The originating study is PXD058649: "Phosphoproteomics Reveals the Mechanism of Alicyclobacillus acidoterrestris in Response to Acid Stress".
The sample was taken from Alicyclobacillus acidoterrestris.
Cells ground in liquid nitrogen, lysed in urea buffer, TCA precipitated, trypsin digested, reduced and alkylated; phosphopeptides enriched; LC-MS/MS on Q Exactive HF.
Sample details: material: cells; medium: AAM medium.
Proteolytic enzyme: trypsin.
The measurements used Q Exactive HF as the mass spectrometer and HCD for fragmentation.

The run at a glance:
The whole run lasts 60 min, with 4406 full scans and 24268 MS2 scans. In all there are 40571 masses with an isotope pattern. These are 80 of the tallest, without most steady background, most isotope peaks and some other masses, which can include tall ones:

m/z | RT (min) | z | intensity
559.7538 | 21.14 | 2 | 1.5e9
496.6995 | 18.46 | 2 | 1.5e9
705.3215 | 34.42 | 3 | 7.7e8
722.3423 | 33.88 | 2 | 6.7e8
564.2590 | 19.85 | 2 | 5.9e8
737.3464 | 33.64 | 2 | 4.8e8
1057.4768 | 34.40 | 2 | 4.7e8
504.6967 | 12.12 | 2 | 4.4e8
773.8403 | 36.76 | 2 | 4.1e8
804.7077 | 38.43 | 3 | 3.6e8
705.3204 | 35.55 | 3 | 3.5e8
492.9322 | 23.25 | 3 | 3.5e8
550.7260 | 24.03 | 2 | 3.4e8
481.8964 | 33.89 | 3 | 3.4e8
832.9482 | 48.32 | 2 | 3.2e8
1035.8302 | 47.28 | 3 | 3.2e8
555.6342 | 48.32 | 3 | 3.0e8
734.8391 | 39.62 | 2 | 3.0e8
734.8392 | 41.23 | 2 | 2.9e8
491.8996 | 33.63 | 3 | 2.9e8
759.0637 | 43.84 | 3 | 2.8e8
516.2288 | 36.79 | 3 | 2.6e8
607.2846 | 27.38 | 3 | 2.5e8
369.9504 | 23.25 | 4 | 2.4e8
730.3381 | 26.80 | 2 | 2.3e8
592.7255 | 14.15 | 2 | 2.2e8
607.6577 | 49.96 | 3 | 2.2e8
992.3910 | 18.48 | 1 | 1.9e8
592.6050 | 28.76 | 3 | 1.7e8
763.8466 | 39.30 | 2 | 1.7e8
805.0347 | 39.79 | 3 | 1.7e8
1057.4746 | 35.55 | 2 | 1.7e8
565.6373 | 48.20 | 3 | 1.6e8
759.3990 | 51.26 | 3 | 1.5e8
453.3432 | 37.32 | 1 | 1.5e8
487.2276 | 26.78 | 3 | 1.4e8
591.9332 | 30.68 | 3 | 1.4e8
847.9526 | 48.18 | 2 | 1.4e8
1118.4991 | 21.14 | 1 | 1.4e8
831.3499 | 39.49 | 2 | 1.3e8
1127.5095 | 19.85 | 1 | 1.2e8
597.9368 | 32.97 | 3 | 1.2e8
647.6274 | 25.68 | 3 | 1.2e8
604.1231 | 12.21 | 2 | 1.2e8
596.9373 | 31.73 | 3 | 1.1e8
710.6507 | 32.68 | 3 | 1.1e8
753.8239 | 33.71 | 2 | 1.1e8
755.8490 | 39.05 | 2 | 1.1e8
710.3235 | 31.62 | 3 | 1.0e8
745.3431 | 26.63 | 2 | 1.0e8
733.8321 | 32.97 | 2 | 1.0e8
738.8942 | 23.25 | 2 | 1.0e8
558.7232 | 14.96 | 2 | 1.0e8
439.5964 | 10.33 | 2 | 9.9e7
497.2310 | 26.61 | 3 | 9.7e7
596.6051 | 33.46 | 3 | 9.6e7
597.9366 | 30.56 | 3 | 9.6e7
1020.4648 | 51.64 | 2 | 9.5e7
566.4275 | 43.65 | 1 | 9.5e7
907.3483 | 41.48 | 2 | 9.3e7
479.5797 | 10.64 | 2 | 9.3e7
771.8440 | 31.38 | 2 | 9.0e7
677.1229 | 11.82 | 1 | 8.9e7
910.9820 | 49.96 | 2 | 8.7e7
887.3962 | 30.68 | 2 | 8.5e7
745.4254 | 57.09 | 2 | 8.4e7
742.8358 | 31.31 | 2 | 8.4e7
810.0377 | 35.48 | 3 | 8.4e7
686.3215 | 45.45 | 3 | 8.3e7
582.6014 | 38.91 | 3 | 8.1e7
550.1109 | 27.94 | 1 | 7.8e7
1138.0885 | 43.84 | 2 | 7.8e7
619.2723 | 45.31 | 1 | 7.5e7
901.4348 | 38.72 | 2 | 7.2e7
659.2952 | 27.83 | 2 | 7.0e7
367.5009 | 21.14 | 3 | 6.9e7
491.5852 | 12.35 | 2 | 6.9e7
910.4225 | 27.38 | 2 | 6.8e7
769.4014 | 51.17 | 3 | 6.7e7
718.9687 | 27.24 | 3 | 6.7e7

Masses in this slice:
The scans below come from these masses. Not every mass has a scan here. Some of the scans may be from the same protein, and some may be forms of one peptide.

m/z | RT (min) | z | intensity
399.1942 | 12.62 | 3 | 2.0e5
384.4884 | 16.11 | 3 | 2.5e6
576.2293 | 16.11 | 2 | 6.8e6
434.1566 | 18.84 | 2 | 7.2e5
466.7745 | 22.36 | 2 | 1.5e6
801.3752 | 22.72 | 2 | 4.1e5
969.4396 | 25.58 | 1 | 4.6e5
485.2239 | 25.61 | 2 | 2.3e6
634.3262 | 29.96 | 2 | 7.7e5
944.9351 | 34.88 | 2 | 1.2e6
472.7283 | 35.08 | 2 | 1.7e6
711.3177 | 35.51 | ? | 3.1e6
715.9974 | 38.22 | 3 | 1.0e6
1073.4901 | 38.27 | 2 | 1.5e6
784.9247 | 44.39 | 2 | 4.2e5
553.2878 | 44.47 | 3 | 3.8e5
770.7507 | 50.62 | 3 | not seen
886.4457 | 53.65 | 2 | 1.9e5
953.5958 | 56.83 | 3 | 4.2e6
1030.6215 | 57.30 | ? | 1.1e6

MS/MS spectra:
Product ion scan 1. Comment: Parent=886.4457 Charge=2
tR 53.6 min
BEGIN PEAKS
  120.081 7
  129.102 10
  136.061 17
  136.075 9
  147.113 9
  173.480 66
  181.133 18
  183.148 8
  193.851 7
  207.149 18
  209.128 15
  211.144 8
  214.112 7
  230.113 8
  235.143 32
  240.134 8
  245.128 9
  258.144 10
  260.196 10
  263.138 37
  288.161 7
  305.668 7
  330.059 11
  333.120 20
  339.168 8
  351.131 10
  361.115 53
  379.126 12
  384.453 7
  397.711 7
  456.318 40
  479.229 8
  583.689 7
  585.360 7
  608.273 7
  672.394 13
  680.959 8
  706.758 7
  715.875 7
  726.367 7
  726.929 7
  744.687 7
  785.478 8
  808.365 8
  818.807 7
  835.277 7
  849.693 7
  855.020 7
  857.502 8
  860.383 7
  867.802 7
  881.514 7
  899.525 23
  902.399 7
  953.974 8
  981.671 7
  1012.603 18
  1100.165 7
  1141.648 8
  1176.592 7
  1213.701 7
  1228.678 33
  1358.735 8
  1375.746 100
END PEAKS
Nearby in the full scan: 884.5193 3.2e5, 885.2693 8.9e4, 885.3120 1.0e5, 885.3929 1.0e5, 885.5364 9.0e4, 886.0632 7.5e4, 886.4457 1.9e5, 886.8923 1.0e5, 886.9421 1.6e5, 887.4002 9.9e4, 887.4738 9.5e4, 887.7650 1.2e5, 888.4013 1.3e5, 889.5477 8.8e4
Fragment matches:
* 456.318 = y4
* 899.525 = y8
* 1012.603 = y9
* 672.394 = y6
* 260.196 = y2
* 129.102 = y1-H2O
* 147.113 = y1
* 785.478 = y7
* 1141.648 = y10
* 585.360 = y5
* 881.514 = y8-H2O
* 120.081 = imm F
Top hit: MALFS[+79.9663]ELNLSEPVLK as its M+1 isotope [99%]

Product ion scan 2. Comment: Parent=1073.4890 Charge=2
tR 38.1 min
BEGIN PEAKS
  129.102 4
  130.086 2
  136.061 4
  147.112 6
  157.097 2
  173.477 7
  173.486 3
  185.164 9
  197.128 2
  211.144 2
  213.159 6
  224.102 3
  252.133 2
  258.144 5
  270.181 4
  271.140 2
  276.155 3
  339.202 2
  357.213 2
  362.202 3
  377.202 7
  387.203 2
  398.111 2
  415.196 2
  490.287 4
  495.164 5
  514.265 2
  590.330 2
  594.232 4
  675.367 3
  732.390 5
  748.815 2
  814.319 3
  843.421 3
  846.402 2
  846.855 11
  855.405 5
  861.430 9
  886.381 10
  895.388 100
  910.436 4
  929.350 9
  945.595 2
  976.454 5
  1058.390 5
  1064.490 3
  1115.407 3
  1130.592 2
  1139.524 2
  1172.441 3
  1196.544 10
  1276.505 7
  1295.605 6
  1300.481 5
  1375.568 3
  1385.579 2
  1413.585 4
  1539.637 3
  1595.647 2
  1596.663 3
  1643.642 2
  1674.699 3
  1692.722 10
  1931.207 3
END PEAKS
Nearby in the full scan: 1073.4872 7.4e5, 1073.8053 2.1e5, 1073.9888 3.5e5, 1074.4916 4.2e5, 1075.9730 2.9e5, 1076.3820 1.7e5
Fragment matches:
* 895.388 = y16++
* 846.855 = y15++
* 1196.544 = y11
* 886.381 = y16-H2O++
* 1692.722 = y15
* 861.430 = y8
* 185.164 = a2
* 377.202 = y3
* 213.159 = b2
* 1295.605 = y12
* 147.112 = y1
* 976.454 = y9
* 495.164 = int(PPGY[+79.9663])
* 732.390 = y7
* 258.144 = y2-H2O
* 594.232 = int(PPGY[+79.9663]V)
* 490.287 = y4
* 270.181 = b3
* 129.102 = y1-H2O
* 675.367 = y6
* 276.155 = y2
* 1596.663 = y14 M+1
* 1674.699 = y15-H2O
* 1064.490 = prec-H2O++
* 843.421 = y8-H2O
* 130.086 = y1-NH3
* 590.330 = b7-H2O
* 357.213 = b4
* 157.097 = int(VG)
* 398.111 = int(PGY[+79.9663])
* 339.202 = b4-H2O
* 252.133 = int(PPG)
* 1139.524 = y10
* 1595.647 = y14
Top hit: LVGSPPGY[+79.9663]VGYDEGGQLTEK [98%]

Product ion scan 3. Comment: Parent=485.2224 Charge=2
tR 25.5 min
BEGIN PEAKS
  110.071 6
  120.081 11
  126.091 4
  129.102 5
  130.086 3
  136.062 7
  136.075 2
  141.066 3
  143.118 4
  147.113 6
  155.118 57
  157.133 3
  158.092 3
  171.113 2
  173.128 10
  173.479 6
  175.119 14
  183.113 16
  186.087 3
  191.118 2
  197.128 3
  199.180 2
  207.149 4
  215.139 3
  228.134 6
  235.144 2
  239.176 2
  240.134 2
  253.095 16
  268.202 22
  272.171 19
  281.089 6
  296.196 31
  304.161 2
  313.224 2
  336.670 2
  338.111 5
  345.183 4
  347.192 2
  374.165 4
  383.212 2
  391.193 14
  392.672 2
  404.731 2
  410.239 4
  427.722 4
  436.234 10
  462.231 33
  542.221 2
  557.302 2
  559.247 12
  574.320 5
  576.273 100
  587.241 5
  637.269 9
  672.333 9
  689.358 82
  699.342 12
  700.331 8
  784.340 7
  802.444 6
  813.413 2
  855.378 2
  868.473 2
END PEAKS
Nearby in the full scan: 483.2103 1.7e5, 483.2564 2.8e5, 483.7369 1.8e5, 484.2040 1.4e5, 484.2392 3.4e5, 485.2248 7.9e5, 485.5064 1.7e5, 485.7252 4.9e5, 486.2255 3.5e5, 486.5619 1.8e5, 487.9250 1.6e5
Fragment matches:
* 576.273 = y5
* 689.358 = y6
* 462.231 = y4
* 296.196 = b3-H3PO4
* 183.113 = b2-H3PO4
* 253.095 = a2
* 175.119 = y1
* 391.193 = y3
* 559.247 = y5-NH3
* 436.234 = prec-H3PO4++
* 672.333 = y6-NH3
* 228.134 = int(LN)
* 281.089 = b2
* 802.444 = y7
* 410.239 = b4-H3PO4
* 374.165 = y3-NH3
* 345.183 = y6++
* 158.092 = y1-NH3
* 186.087 = int(NA)
* 304.161 = y2
* 336.670 = y6-NH3++
Top hit: S[+79.9663]ILNASER [99%]

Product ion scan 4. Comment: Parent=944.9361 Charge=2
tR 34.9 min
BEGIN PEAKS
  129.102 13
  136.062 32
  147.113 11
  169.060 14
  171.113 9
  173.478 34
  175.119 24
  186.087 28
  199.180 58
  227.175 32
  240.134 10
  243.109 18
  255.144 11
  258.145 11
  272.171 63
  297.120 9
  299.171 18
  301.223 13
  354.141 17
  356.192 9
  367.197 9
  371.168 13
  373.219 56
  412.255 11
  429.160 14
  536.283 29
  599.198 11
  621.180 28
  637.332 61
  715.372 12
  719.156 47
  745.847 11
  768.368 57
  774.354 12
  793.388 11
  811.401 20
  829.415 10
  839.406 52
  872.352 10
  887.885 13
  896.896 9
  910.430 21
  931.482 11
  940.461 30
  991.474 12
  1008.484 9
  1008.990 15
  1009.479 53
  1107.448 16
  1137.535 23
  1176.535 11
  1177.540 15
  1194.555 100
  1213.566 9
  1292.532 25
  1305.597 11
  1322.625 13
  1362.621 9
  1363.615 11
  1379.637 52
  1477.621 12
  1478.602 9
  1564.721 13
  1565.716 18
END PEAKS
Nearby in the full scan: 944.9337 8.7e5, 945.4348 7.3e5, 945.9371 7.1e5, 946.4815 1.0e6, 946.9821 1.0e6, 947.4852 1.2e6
Fragment matches:
* 1194.555 = y11-H3PO4
* 272.171 = y2
* 637.332 = y5
* 199.180 = a2
* 768.368 = y6
* 373.219 = y3
* 1009.479 = y9-H3PO4
* 839.406 = y7
* 1379.637 = y13-H3PO4
* 227.175 = b2
* 940.461 = y8
* 536.283 = y4
* 186.087 = int(GQ)
* 1292.532 = y11
* 175.119 = y1
* 1137.535 = y10-H3PO4
* 243.109 = int(GQG)
* 299.171 = int(IGQ)
* 1565.716 = y15-H3PO4 M+1
* 1107.448 = y9
* 371.168 = int(GQGQ)
* 1564.721 = y15-H3PO4
* 1322.625 = y12-H3PO4
* 1477.621 = y13
* 412.255 = b4
* 255.144 = y2-NH3
* 356.192 = y3-NH3
* 171.113 = int(IG)
Top hit: IIGQGQGQS[+79.9663]TAMTYTPR [95%]

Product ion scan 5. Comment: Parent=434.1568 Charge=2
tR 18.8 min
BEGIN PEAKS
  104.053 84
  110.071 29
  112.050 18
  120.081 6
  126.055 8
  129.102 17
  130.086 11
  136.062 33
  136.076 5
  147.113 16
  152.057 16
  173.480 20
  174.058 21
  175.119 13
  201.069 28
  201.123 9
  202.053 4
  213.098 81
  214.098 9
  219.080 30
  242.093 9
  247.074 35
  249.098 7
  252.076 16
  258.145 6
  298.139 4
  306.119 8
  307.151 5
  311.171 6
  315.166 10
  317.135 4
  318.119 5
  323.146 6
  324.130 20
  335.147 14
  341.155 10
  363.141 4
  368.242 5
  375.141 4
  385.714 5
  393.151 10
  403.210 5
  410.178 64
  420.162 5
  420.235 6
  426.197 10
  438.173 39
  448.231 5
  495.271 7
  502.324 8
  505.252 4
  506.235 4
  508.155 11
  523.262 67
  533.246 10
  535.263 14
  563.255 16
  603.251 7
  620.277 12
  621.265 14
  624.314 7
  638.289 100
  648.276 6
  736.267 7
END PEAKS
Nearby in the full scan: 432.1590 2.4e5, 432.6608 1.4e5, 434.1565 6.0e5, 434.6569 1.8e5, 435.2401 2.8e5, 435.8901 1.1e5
Fragment matches:
* 638.289 = y6-H3PO4
* 104.053 = imm M
* 213.098 = y2
* 523.262 = y5-H3PO4
* 410.178 = y4-H3PO4
* 247.074 = b2
* 219.080 = a2
* 110.071 = imm H
* 324.130 = y3-NH3
* 508.155 = y4
* 341.155 = y3
* 736.267 = y6
* 323.146 = y3-H2O
Top hit: MDIS[+79.9663]QHG [98%]

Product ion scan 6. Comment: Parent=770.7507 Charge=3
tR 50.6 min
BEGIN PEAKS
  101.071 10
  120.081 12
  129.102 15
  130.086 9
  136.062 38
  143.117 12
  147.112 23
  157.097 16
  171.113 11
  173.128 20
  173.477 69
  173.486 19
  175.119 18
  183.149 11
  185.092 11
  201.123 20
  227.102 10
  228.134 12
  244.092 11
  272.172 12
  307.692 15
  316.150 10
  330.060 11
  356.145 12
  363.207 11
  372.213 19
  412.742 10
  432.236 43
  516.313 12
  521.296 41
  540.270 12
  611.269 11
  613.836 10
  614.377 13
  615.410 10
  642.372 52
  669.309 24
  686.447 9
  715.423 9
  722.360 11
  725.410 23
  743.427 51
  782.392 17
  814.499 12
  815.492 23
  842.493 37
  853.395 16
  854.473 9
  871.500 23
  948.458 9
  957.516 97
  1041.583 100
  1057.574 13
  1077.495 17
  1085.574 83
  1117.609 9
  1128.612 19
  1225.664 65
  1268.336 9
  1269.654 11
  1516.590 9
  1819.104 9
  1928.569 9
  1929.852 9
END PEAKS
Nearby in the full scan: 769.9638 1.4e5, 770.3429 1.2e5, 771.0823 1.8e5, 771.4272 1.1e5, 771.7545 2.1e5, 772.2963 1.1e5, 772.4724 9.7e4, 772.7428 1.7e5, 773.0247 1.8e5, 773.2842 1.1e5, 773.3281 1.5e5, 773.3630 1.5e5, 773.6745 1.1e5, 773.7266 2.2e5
Fragment matches:
* 1041.583 = y9
* 957.516 = b8
* 1085.574 = b9
* 1225.664 = y11
* 642.372 = b5
* 743.427 = b6
* 432.236 = b3
* 521.296 = y9++
* 842.493 = b7
* 669.309 = int(PEEALE)
* 815.492 = y7
* 147.112 = y1
* 725.410 = b6-H2O
* 173.128 = int(TV-CO)
* 201.123 = int(TV)
* 372.213 = b6++
* 1128.612 = y10
* 157.097 = int(PS-CO)
* 129.102 = y1-H2O
* 614.377 = a5
* 1057.574 = a9
* 814.499 = a7
* 540.270 = int(PEEAL)
* 356.145 = int(PEE)
* 120.081 = imm F
* 185.092 = int(PS)
* 244.092 = int(DQ)
* 1269.654 = b11
* 363.207 = b6-H2O++
* 611.269 = int(PSPEEA)
* 316.150 = int(TVD)
* 101.071 = imm Q
* 227.102 = int(PE)
* 412.742 = b7-H2O++
* 615.410 = y5
* 686.447 = y6
* 130.086 = y1-NH3
* 715.423 = a6
Top hit: RFQPITVDQPSPEEALEILK [99%]

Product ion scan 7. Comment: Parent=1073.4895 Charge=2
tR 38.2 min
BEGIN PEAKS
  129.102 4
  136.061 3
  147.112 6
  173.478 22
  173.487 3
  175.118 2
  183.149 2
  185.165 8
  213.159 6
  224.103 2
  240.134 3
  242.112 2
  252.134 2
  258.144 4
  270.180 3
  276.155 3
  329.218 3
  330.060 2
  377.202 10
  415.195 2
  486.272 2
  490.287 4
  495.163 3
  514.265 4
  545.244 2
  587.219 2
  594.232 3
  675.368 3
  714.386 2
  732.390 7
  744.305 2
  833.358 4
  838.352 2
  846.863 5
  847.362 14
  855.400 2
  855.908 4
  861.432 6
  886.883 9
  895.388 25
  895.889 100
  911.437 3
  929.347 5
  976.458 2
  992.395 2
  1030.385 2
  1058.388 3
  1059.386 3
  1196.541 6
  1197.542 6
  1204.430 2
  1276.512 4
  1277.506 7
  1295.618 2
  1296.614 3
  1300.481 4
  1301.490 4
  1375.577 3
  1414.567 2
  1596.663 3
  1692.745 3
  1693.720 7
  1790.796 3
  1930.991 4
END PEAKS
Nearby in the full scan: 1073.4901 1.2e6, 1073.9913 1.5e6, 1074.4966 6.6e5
The same precursor as scan 2 and at about the same time. The peaks in common include scan 2's y6, y7, y8, y9, y11, y12, y15++ and y16++.
Fragment matches:
* 895.388 = y16++
* 377.202 = y3
* 886.883 = y16-NH3++
* 185.165 = a2
* 732.390 = y7
* 1197.542 = y11 M+1
* 213.159 = b2
* 147.112 = y1
* 1196.541 = y11
* 861.432 = y8
* 846.863 = y15++
* 490.287 = y4
* 833.358 = b8-H2O
* 258.144 = y2-H2O
* 129.102 = y1-H2O
* 594.232 = int(PPGY[+79.9663]V)
* 270.180 = b3
* 276.155 = y2
* 1296.614 = y12 M+1
* 675.368 = y6
* 495.163 = int(PPGY[+79.9663])
* 224.103 = int(GSP-H2O)
* 976.458 = y9
* 1295.618 = y12
* 838.352 = y15-NH3++
* 252.134 = int(PPG)
* 714.386 = y7-H2O
* 242.112 = int(GSP)
Top hit: LVGSPPGY[+79.9663]VGYDEGGQLTEK [95%]

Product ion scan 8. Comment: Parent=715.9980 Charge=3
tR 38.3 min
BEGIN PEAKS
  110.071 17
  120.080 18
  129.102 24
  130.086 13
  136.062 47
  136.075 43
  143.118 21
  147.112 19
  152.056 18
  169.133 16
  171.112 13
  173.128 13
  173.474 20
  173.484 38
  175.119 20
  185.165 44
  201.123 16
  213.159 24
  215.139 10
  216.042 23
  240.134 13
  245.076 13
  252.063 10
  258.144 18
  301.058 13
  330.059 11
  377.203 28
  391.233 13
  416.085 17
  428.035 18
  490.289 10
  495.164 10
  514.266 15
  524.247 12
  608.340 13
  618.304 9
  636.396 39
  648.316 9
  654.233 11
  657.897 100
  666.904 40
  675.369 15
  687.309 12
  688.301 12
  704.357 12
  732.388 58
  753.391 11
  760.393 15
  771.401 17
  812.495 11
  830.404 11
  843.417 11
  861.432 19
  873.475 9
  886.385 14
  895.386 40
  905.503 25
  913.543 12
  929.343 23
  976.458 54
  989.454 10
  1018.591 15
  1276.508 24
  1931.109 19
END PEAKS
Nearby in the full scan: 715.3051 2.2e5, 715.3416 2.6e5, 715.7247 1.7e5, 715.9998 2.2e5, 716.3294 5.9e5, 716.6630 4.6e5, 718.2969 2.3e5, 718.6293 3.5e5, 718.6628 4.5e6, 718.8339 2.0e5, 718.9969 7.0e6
The same neutral mass as scan 7, in a different charge state and at about the same time. A modification may sit on another residue here, which would move the fragments between the two sites. The peaks in common include scan 7's y1, y3, y4, y6, y7, y8, y9 and y16++.
Fragment matches:
* 732.388 = y7
* 976.458 = y9
* 185.165 = a2
* 136.075 = imm Y
* 895.386 = y16++
* 377.203 = y3
* 129.102 = y1-H2O
* 1276.508 = y11
* 213.159 = b2
* 216.042 = imm Y(ph)
* 147.112 = y1
* 861.432 = y8
* 258.144 = y2-H2O
* 771.401 = b8
* 416.085 = int(GY[+79.9663]D)
* 514.266 = int(PPGYV)
* 675.369 = y6
* 886.385 = y16-H2O++
* 608.340 = b7
* 130.086 = y1-NH3
* 753.391 = b8-H2O
* 843.417 = y8-H2O
* 490.289 = y4
Top hit: LVGSPPGYVGY[+79.9663]DEGGQLTEK [99%]

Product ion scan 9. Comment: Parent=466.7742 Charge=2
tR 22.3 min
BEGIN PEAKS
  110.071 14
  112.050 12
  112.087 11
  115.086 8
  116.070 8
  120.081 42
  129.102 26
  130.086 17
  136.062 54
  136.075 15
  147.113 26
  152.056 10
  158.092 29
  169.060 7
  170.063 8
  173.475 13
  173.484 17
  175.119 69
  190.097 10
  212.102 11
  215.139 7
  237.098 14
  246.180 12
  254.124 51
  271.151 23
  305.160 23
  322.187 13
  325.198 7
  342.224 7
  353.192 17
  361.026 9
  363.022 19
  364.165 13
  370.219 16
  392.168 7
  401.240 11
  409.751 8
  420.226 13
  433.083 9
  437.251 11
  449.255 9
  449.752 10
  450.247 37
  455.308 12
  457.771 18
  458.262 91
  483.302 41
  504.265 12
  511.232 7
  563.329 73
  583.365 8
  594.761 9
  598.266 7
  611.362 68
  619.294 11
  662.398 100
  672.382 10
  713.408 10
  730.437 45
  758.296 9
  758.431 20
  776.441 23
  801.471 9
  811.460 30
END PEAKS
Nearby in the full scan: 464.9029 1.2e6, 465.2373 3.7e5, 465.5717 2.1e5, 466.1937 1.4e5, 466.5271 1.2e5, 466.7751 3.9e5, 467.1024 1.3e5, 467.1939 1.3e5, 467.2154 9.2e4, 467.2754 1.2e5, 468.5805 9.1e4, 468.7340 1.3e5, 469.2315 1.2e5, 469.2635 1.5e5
Fragment matches:
* 662.398 = y5
* 458.262 = prec-NH3++
* 563.329 = y4
* 175.119 = y1
* 611.362 = b5
* 254.124 = b2-NH3
* 730.437 = a6
* 120.081 = imm F
* 483.302 = b4
* 450.247 = y3
* 158.092 = y1-NH3
* 271.151 = b2
* 305.160 = y2-NH3
* 758.431 = b6
* 457.771 = prec-H2O++
* 353.192 = b3-NH3
* 370.219 = b3
* 322.187 = y2
* 455.308 = a4
* 112.087 = imm R-NH3
* 401.240 = y6-NH3++
* 801.471 = y6-NH3
* 409.751 = y6++
* 583.365 = a5
* 342.224 = a3
Top hit: NRVIQFR [99%]

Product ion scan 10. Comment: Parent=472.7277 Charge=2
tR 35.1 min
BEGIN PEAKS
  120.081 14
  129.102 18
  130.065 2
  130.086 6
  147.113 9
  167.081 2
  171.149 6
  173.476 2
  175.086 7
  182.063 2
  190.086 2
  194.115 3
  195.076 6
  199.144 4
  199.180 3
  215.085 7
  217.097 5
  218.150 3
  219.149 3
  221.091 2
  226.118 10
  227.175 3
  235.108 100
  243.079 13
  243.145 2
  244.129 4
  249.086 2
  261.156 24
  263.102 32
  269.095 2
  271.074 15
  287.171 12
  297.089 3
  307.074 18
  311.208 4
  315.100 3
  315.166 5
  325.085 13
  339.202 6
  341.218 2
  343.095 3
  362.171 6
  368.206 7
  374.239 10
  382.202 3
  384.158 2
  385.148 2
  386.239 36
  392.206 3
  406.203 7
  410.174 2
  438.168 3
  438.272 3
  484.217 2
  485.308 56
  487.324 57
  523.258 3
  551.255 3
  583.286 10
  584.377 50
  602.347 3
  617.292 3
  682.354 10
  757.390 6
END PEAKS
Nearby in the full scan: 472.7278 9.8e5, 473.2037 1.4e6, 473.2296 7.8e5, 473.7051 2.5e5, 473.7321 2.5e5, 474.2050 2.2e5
Fragment matches:
* 235.108 = a2
* 485.308 = y5-H3PO4
* 584.377 = y6-H3PO4
* 386.239 = y4-H3PO4
* 263.102 = b2
* 129.102 = y1-H2O
* 120.081 = imm F
* 287.171 = y3-H3PO4
* 583.286 = y5
* 682.354 = y6
* 147.113 = y1
* 362.171 = b3
* 171.149 = int(VV-CO)
* 130.086 = y1-NH3
* 199.144 = int(VV)
* 218.150 = y2
* 385.148 = y3
* 484.217 = y4
Top hit: DFVVVS[+79.9663]AK [99%]

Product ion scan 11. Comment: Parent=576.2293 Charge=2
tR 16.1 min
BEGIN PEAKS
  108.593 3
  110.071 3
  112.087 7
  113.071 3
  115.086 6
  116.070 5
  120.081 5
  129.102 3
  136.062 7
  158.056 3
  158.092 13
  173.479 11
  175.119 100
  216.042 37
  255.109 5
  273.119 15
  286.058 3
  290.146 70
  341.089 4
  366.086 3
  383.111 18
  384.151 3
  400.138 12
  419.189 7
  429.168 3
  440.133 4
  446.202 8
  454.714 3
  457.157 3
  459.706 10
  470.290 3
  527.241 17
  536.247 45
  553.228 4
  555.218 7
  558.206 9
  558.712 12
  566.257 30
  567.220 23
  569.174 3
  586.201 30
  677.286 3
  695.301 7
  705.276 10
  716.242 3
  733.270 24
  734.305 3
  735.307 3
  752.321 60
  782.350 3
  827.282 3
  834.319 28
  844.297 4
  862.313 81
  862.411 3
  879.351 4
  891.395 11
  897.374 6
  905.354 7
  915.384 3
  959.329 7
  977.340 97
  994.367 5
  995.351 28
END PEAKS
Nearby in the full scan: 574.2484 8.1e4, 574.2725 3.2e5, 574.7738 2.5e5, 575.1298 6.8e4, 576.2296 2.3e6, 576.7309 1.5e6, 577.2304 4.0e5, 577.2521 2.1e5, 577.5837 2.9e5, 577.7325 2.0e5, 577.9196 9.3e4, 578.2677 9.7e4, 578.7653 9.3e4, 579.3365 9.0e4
Fragment matches:
* 175.119 = y1
* 977.340 = b7
* 862.313 = b6
* 290.146 = y2
* 752.321 = y6
* 216.042 = a1
* 586.201 = b4
* 566.257 = y4
* 834.319 = a6
* 733.270 = b5
* 567.220 = prec-H2O++
* 383.111 = b2-NH3
* 527.241 = prec-H3PO4++
* 273.119 = y2-NH3
* 158.092 = y1-NH3
* 400.138 = b2
* 891.395 = y7-NH3
* 705.276 = a5
* 558.206 = a4
* 446.202 = y7-NH3++
* 419.189 = y3
* 959.329 = b7-H2O
* 695.301 = y5
* 112.087 = imm R-NH3
* 120.081 = imm F
* 440.133 = b3-NH3
* 844.297 = b6-H2O
* 457.157 = b3
* 677.286 = y5-H2O
* 429.168 = a3
* 734.305 = y6-H2O
* 569.174 = b4-NH3
* 716.242 = b5-NH3
* 454.714 = y7++
Top hit: Y[+79.9663]RGEFEDR [99%]

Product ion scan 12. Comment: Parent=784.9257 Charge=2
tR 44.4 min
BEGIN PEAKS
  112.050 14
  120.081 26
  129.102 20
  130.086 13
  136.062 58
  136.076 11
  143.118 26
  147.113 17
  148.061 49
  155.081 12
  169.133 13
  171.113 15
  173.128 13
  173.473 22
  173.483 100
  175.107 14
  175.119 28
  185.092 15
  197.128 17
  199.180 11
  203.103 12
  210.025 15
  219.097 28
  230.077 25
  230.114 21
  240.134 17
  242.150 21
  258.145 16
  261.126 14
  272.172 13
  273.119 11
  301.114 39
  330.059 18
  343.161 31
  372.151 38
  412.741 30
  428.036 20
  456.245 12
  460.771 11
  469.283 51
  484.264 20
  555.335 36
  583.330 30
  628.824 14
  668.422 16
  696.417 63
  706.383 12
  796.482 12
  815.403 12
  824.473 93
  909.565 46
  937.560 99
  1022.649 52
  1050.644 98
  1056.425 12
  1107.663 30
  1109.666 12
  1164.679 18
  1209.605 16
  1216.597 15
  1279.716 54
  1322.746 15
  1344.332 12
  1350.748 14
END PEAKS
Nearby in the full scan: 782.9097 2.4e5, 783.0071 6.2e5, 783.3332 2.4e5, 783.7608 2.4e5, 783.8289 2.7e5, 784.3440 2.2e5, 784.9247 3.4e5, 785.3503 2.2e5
Fragment matches:
* 937.560 = b8
* 1050.644 = b9
* 824.473 = b7
* 696.417 = b6
* 1279.716 = b12
* 1022.649 = a9
* 469.283 = b8++
* 148.061 = y1
* 909.565 = a8
* 301.114 = int(GGDA)
* 555.335 = a5
* 343.161 = int(LGGD)
* 1107.663 = b10
* 412.741 = b7++
* 583.330 = b5
* 219.097 = y2
* 230.077 = int(GGD)
* 484.264 = b4
* 1164.679 = b11
* 668.422 = a6
* 1350.748 = b13
* 796.482 = a7
* 460.771 = b8-NH3++
Top hit: ARQQVLQLLGGDAAE [99%]

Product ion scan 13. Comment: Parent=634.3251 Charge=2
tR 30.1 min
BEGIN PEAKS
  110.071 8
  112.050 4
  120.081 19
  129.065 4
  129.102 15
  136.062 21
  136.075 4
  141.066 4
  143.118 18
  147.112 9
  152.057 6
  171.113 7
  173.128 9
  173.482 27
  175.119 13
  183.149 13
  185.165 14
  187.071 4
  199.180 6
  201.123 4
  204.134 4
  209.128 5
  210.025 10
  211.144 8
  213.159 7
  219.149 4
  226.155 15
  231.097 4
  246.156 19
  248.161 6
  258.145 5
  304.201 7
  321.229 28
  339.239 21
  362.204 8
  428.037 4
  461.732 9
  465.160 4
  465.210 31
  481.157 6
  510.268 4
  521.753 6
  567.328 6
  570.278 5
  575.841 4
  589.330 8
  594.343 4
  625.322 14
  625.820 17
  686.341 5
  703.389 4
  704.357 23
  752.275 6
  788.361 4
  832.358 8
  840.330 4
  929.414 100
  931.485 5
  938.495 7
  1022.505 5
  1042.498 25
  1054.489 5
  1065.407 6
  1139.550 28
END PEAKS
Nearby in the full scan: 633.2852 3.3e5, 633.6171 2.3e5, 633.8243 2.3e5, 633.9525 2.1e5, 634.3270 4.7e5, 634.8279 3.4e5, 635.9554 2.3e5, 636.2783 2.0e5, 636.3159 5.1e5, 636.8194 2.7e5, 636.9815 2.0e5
Fragment matches:
* 929.414 = y7
* 465.210 = y7++
* 321.229 = b3-H2O
* 1139.550 = y9
* 1042.498 = y8
* 339.239 = b3
* 246.156 = y2
* 625.820 = prec-H2O++ M+1
* 226.155 = b2
* 625.322 = prec-H2O++
* 183.149 = int(PL-CO)
* 175.119 = y1
* 832.358 = y6
* 211.144 = int(PL)
* 521.753 = y8++
* 209.128 = b2-NH3
* 570.278 = y9++
* 1022.505 = b8
* 136.075 = imm Y
Top hit: KPLPTY[+79.9663]IEAR [99%]

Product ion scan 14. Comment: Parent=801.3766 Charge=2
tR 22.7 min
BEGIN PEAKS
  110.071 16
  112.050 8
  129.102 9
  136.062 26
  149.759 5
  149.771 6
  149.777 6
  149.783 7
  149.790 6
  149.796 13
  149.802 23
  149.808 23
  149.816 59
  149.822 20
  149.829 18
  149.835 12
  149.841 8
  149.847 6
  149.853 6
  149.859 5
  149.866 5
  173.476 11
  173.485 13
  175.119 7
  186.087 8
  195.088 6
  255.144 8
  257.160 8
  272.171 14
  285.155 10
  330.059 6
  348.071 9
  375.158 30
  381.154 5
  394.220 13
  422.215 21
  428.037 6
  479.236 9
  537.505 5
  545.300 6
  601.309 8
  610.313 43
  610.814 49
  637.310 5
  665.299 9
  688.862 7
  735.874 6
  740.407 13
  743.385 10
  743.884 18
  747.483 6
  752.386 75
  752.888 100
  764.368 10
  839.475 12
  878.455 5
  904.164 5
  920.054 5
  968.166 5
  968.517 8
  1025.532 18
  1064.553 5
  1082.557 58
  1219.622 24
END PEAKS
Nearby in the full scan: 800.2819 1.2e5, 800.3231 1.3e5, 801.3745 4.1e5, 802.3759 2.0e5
Fragment matches:
* 752.888 = prec-H3PO4++ M+1
* 752.386 = prec-H3PO4++
* 1082.557 = y11-H3PO4
* 610.814 = y12-H3PO4++ M+1
* 610.313 = y12-H3PO4++
* 1219.622 = y12-H3PO4
* 422.215 = b5
* 1025.532 = y10-H3PO4
* 110.071 = imm H
* 272.171 = y2
* 394.220 = a5
* 740.407 = y7-H3PO4
* 839.475 = y8-H3PO4
* 285.155 = b4
* 764.368 = b9
* 665.299 = b8
* 479.236 = b6
* 186.087 = b3
* 968.517 = y9-H3PO4
* 257.160 = a4
* 255.144 = y2-NH3
* 175.119 = y1
* 381.154 = int(HGGE)
Top hit: GAGVHGGEVISQGT[+79.9663]PR [65%]; or GAGVHGGEVIS[+79.9663]QGTPR [30%]

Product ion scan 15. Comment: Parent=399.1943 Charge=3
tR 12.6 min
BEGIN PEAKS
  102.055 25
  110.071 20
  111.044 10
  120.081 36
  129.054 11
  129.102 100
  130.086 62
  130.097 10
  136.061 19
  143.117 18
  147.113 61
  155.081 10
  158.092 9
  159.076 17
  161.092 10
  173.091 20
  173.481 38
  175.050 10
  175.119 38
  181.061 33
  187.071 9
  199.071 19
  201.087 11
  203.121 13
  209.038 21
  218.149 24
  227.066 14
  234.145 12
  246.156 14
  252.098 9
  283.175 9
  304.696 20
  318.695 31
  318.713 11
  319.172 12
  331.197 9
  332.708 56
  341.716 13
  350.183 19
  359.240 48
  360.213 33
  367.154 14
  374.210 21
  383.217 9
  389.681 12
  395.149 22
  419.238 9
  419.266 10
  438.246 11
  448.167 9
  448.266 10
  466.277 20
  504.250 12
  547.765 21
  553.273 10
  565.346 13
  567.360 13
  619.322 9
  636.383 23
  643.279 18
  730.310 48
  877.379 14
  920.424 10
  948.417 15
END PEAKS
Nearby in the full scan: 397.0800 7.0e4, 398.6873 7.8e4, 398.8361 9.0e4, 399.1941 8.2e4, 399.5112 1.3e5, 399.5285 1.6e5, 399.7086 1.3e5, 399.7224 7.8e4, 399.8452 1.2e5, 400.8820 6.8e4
Fragment matches:
* 129.102 = y1-H2O
* 130.086 = y1-NH3
* 147.113 = y1
* 120.081 = imm F
* 218.149 = y2
* 547.765 = y10++
* 504.250 = y9++
* 161.092 = a2
Top hit: TSQRADGDFAK [90%]

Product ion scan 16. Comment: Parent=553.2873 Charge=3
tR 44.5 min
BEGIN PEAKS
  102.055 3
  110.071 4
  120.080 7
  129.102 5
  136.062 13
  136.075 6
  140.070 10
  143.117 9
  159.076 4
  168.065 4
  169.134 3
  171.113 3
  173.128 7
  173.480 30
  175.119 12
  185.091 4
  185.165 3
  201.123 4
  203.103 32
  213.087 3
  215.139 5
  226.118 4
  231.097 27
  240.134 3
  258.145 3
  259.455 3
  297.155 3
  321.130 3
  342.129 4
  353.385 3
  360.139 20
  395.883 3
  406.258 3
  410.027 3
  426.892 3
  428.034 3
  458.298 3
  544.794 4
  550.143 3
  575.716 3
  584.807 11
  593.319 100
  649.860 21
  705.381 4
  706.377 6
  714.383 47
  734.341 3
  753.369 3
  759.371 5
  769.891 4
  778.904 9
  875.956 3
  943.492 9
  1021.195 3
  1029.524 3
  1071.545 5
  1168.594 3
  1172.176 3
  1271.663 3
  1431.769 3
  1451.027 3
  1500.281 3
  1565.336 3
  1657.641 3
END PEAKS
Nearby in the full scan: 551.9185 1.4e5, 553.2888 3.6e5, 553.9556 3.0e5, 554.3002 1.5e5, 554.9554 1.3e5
Fragment matches:
* 593.319 = y9++
* 714.383 = y11++
* 203.103 = a2
* 231.097 = b2
* 649.860 = y10++
* 360.139 = b3
* 175.119 = y1
* 584.807 = y9-NH3++
* 778.904 = y12++
* 943.492 = y7-NH3
* 1071.545 = y8-NH3
* 759.371 = y5-NH3
* 226.118 = int(PQ)
* 544.794 = y8++
* 342.129 = b3-H2O
* 705.381 = y11-H2O++
* 769.891 = y12-H2O++
* 213.087 = b2-H2O
* 102.055 = imm E
* 1168.594 = y9-NH3
* 297.155 = int(PQA)
Top hit: TEEIPQALWQRMR [99%]

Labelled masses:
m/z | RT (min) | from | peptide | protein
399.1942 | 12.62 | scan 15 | TSQRADGDFAK | GTP pyrophosphokinase (T0CIY6)
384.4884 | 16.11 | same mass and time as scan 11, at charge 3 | Y[+79.9663]RGEFEDR | ATP-dependent Clp protease ATP-binding subunit (T0BPC5)
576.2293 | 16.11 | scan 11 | Y[+79.9663]RGEFEDR | ATP-dependent Clp protease ATP-binding subunit (T0BPC5)
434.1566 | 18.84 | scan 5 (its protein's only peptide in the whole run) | MDIS[+79.9663]QHG | Histidine phosphatase family protein (T0BY11) (rests on one peptide)
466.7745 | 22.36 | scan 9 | NRVIQFR | Acyl-CoA dehydrogenase family protein (T0CJG8)
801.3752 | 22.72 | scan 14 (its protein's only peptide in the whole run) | GAGVHGGEVISQGT[+79.9663]PR (site uncertain) | uvrA (rests on one peptide)
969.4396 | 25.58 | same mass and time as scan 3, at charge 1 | S[+79.9663]ILNASER | Acyl-CoA dehydrogenase family protein (T0CJG8)
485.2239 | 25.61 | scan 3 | S[+79.9663]ILNASER | Acyl-CoA dehydrogenase family protein (T0CJG8)
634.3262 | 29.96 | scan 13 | KPLPTY[+79.9663]IEAR | ATP-dependent RNA helicase CshA (T0D134)
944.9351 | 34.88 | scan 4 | IIGQGQGQS[+79.9663]TAMTYTPR | ATP-dependent Clp protease ATP-binding subunit (T0BPC5)
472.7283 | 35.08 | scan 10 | DFVVVS[+79.9663]AK | ATP-dependent RNA helicase CshA (T0D134)
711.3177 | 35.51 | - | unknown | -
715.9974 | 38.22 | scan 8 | LVGSPPGYVGY[+79.9663]DEGGQLTEK | ATP-dependent Clp protease ATP-binding subunit (T0BPC5)
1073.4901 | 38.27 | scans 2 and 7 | LVGSPPGY[+79.9663]VGYDEGGQLTEK | ATP-dependent Clp protease ATP-binding subunit (T0BPC5)
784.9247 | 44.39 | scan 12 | ARQQVLQLLGGDAAE | ATP-dependent Clp protease ATP-binding subunit (T0BPC5)
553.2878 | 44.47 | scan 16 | TEEIPQALWQRMR | Acyl-CoA dehydrogenase family protein (T0CJG8)
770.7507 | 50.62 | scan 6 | RFQPITVDQPSPEEALEILK | ATP-dependent Clp protease ATP-binding subunit (T0BPC5)
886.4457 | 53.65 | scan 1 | MALFS[+79.9663]ELNLSEPVLK as its M+1 isotope | ATP-dependent RNA helicase CshA (T0D134)
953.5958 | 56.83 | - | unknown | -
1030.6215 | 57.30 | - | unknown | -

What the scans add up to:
- Scans 1, 10 and 13: 3 peptides of ATP-dependent RNA helicase CshA (K1I37_06765, T0D134). These scans cover residues 1-15, 199-206 and 366-375 of its 482 residues.
- Scans 2, 4, 6, 7, 8, 11 and 12: 5 peptides of ATP-dependent Clp protease ATP-binding subunit (K1I37_01535, T0BPC5). These scans cover residues 66-82, 133-147, 251-258, 331-350 and 584-603 of its 810 residues.
- Scans 3, 9 and 16: 3 peptides of Acyl-CoA dehydrogenase family protein (K1I37_18430, T0CJG8). These scans cover residues 2-9, 32-38 and 52-64 of its 408 residues.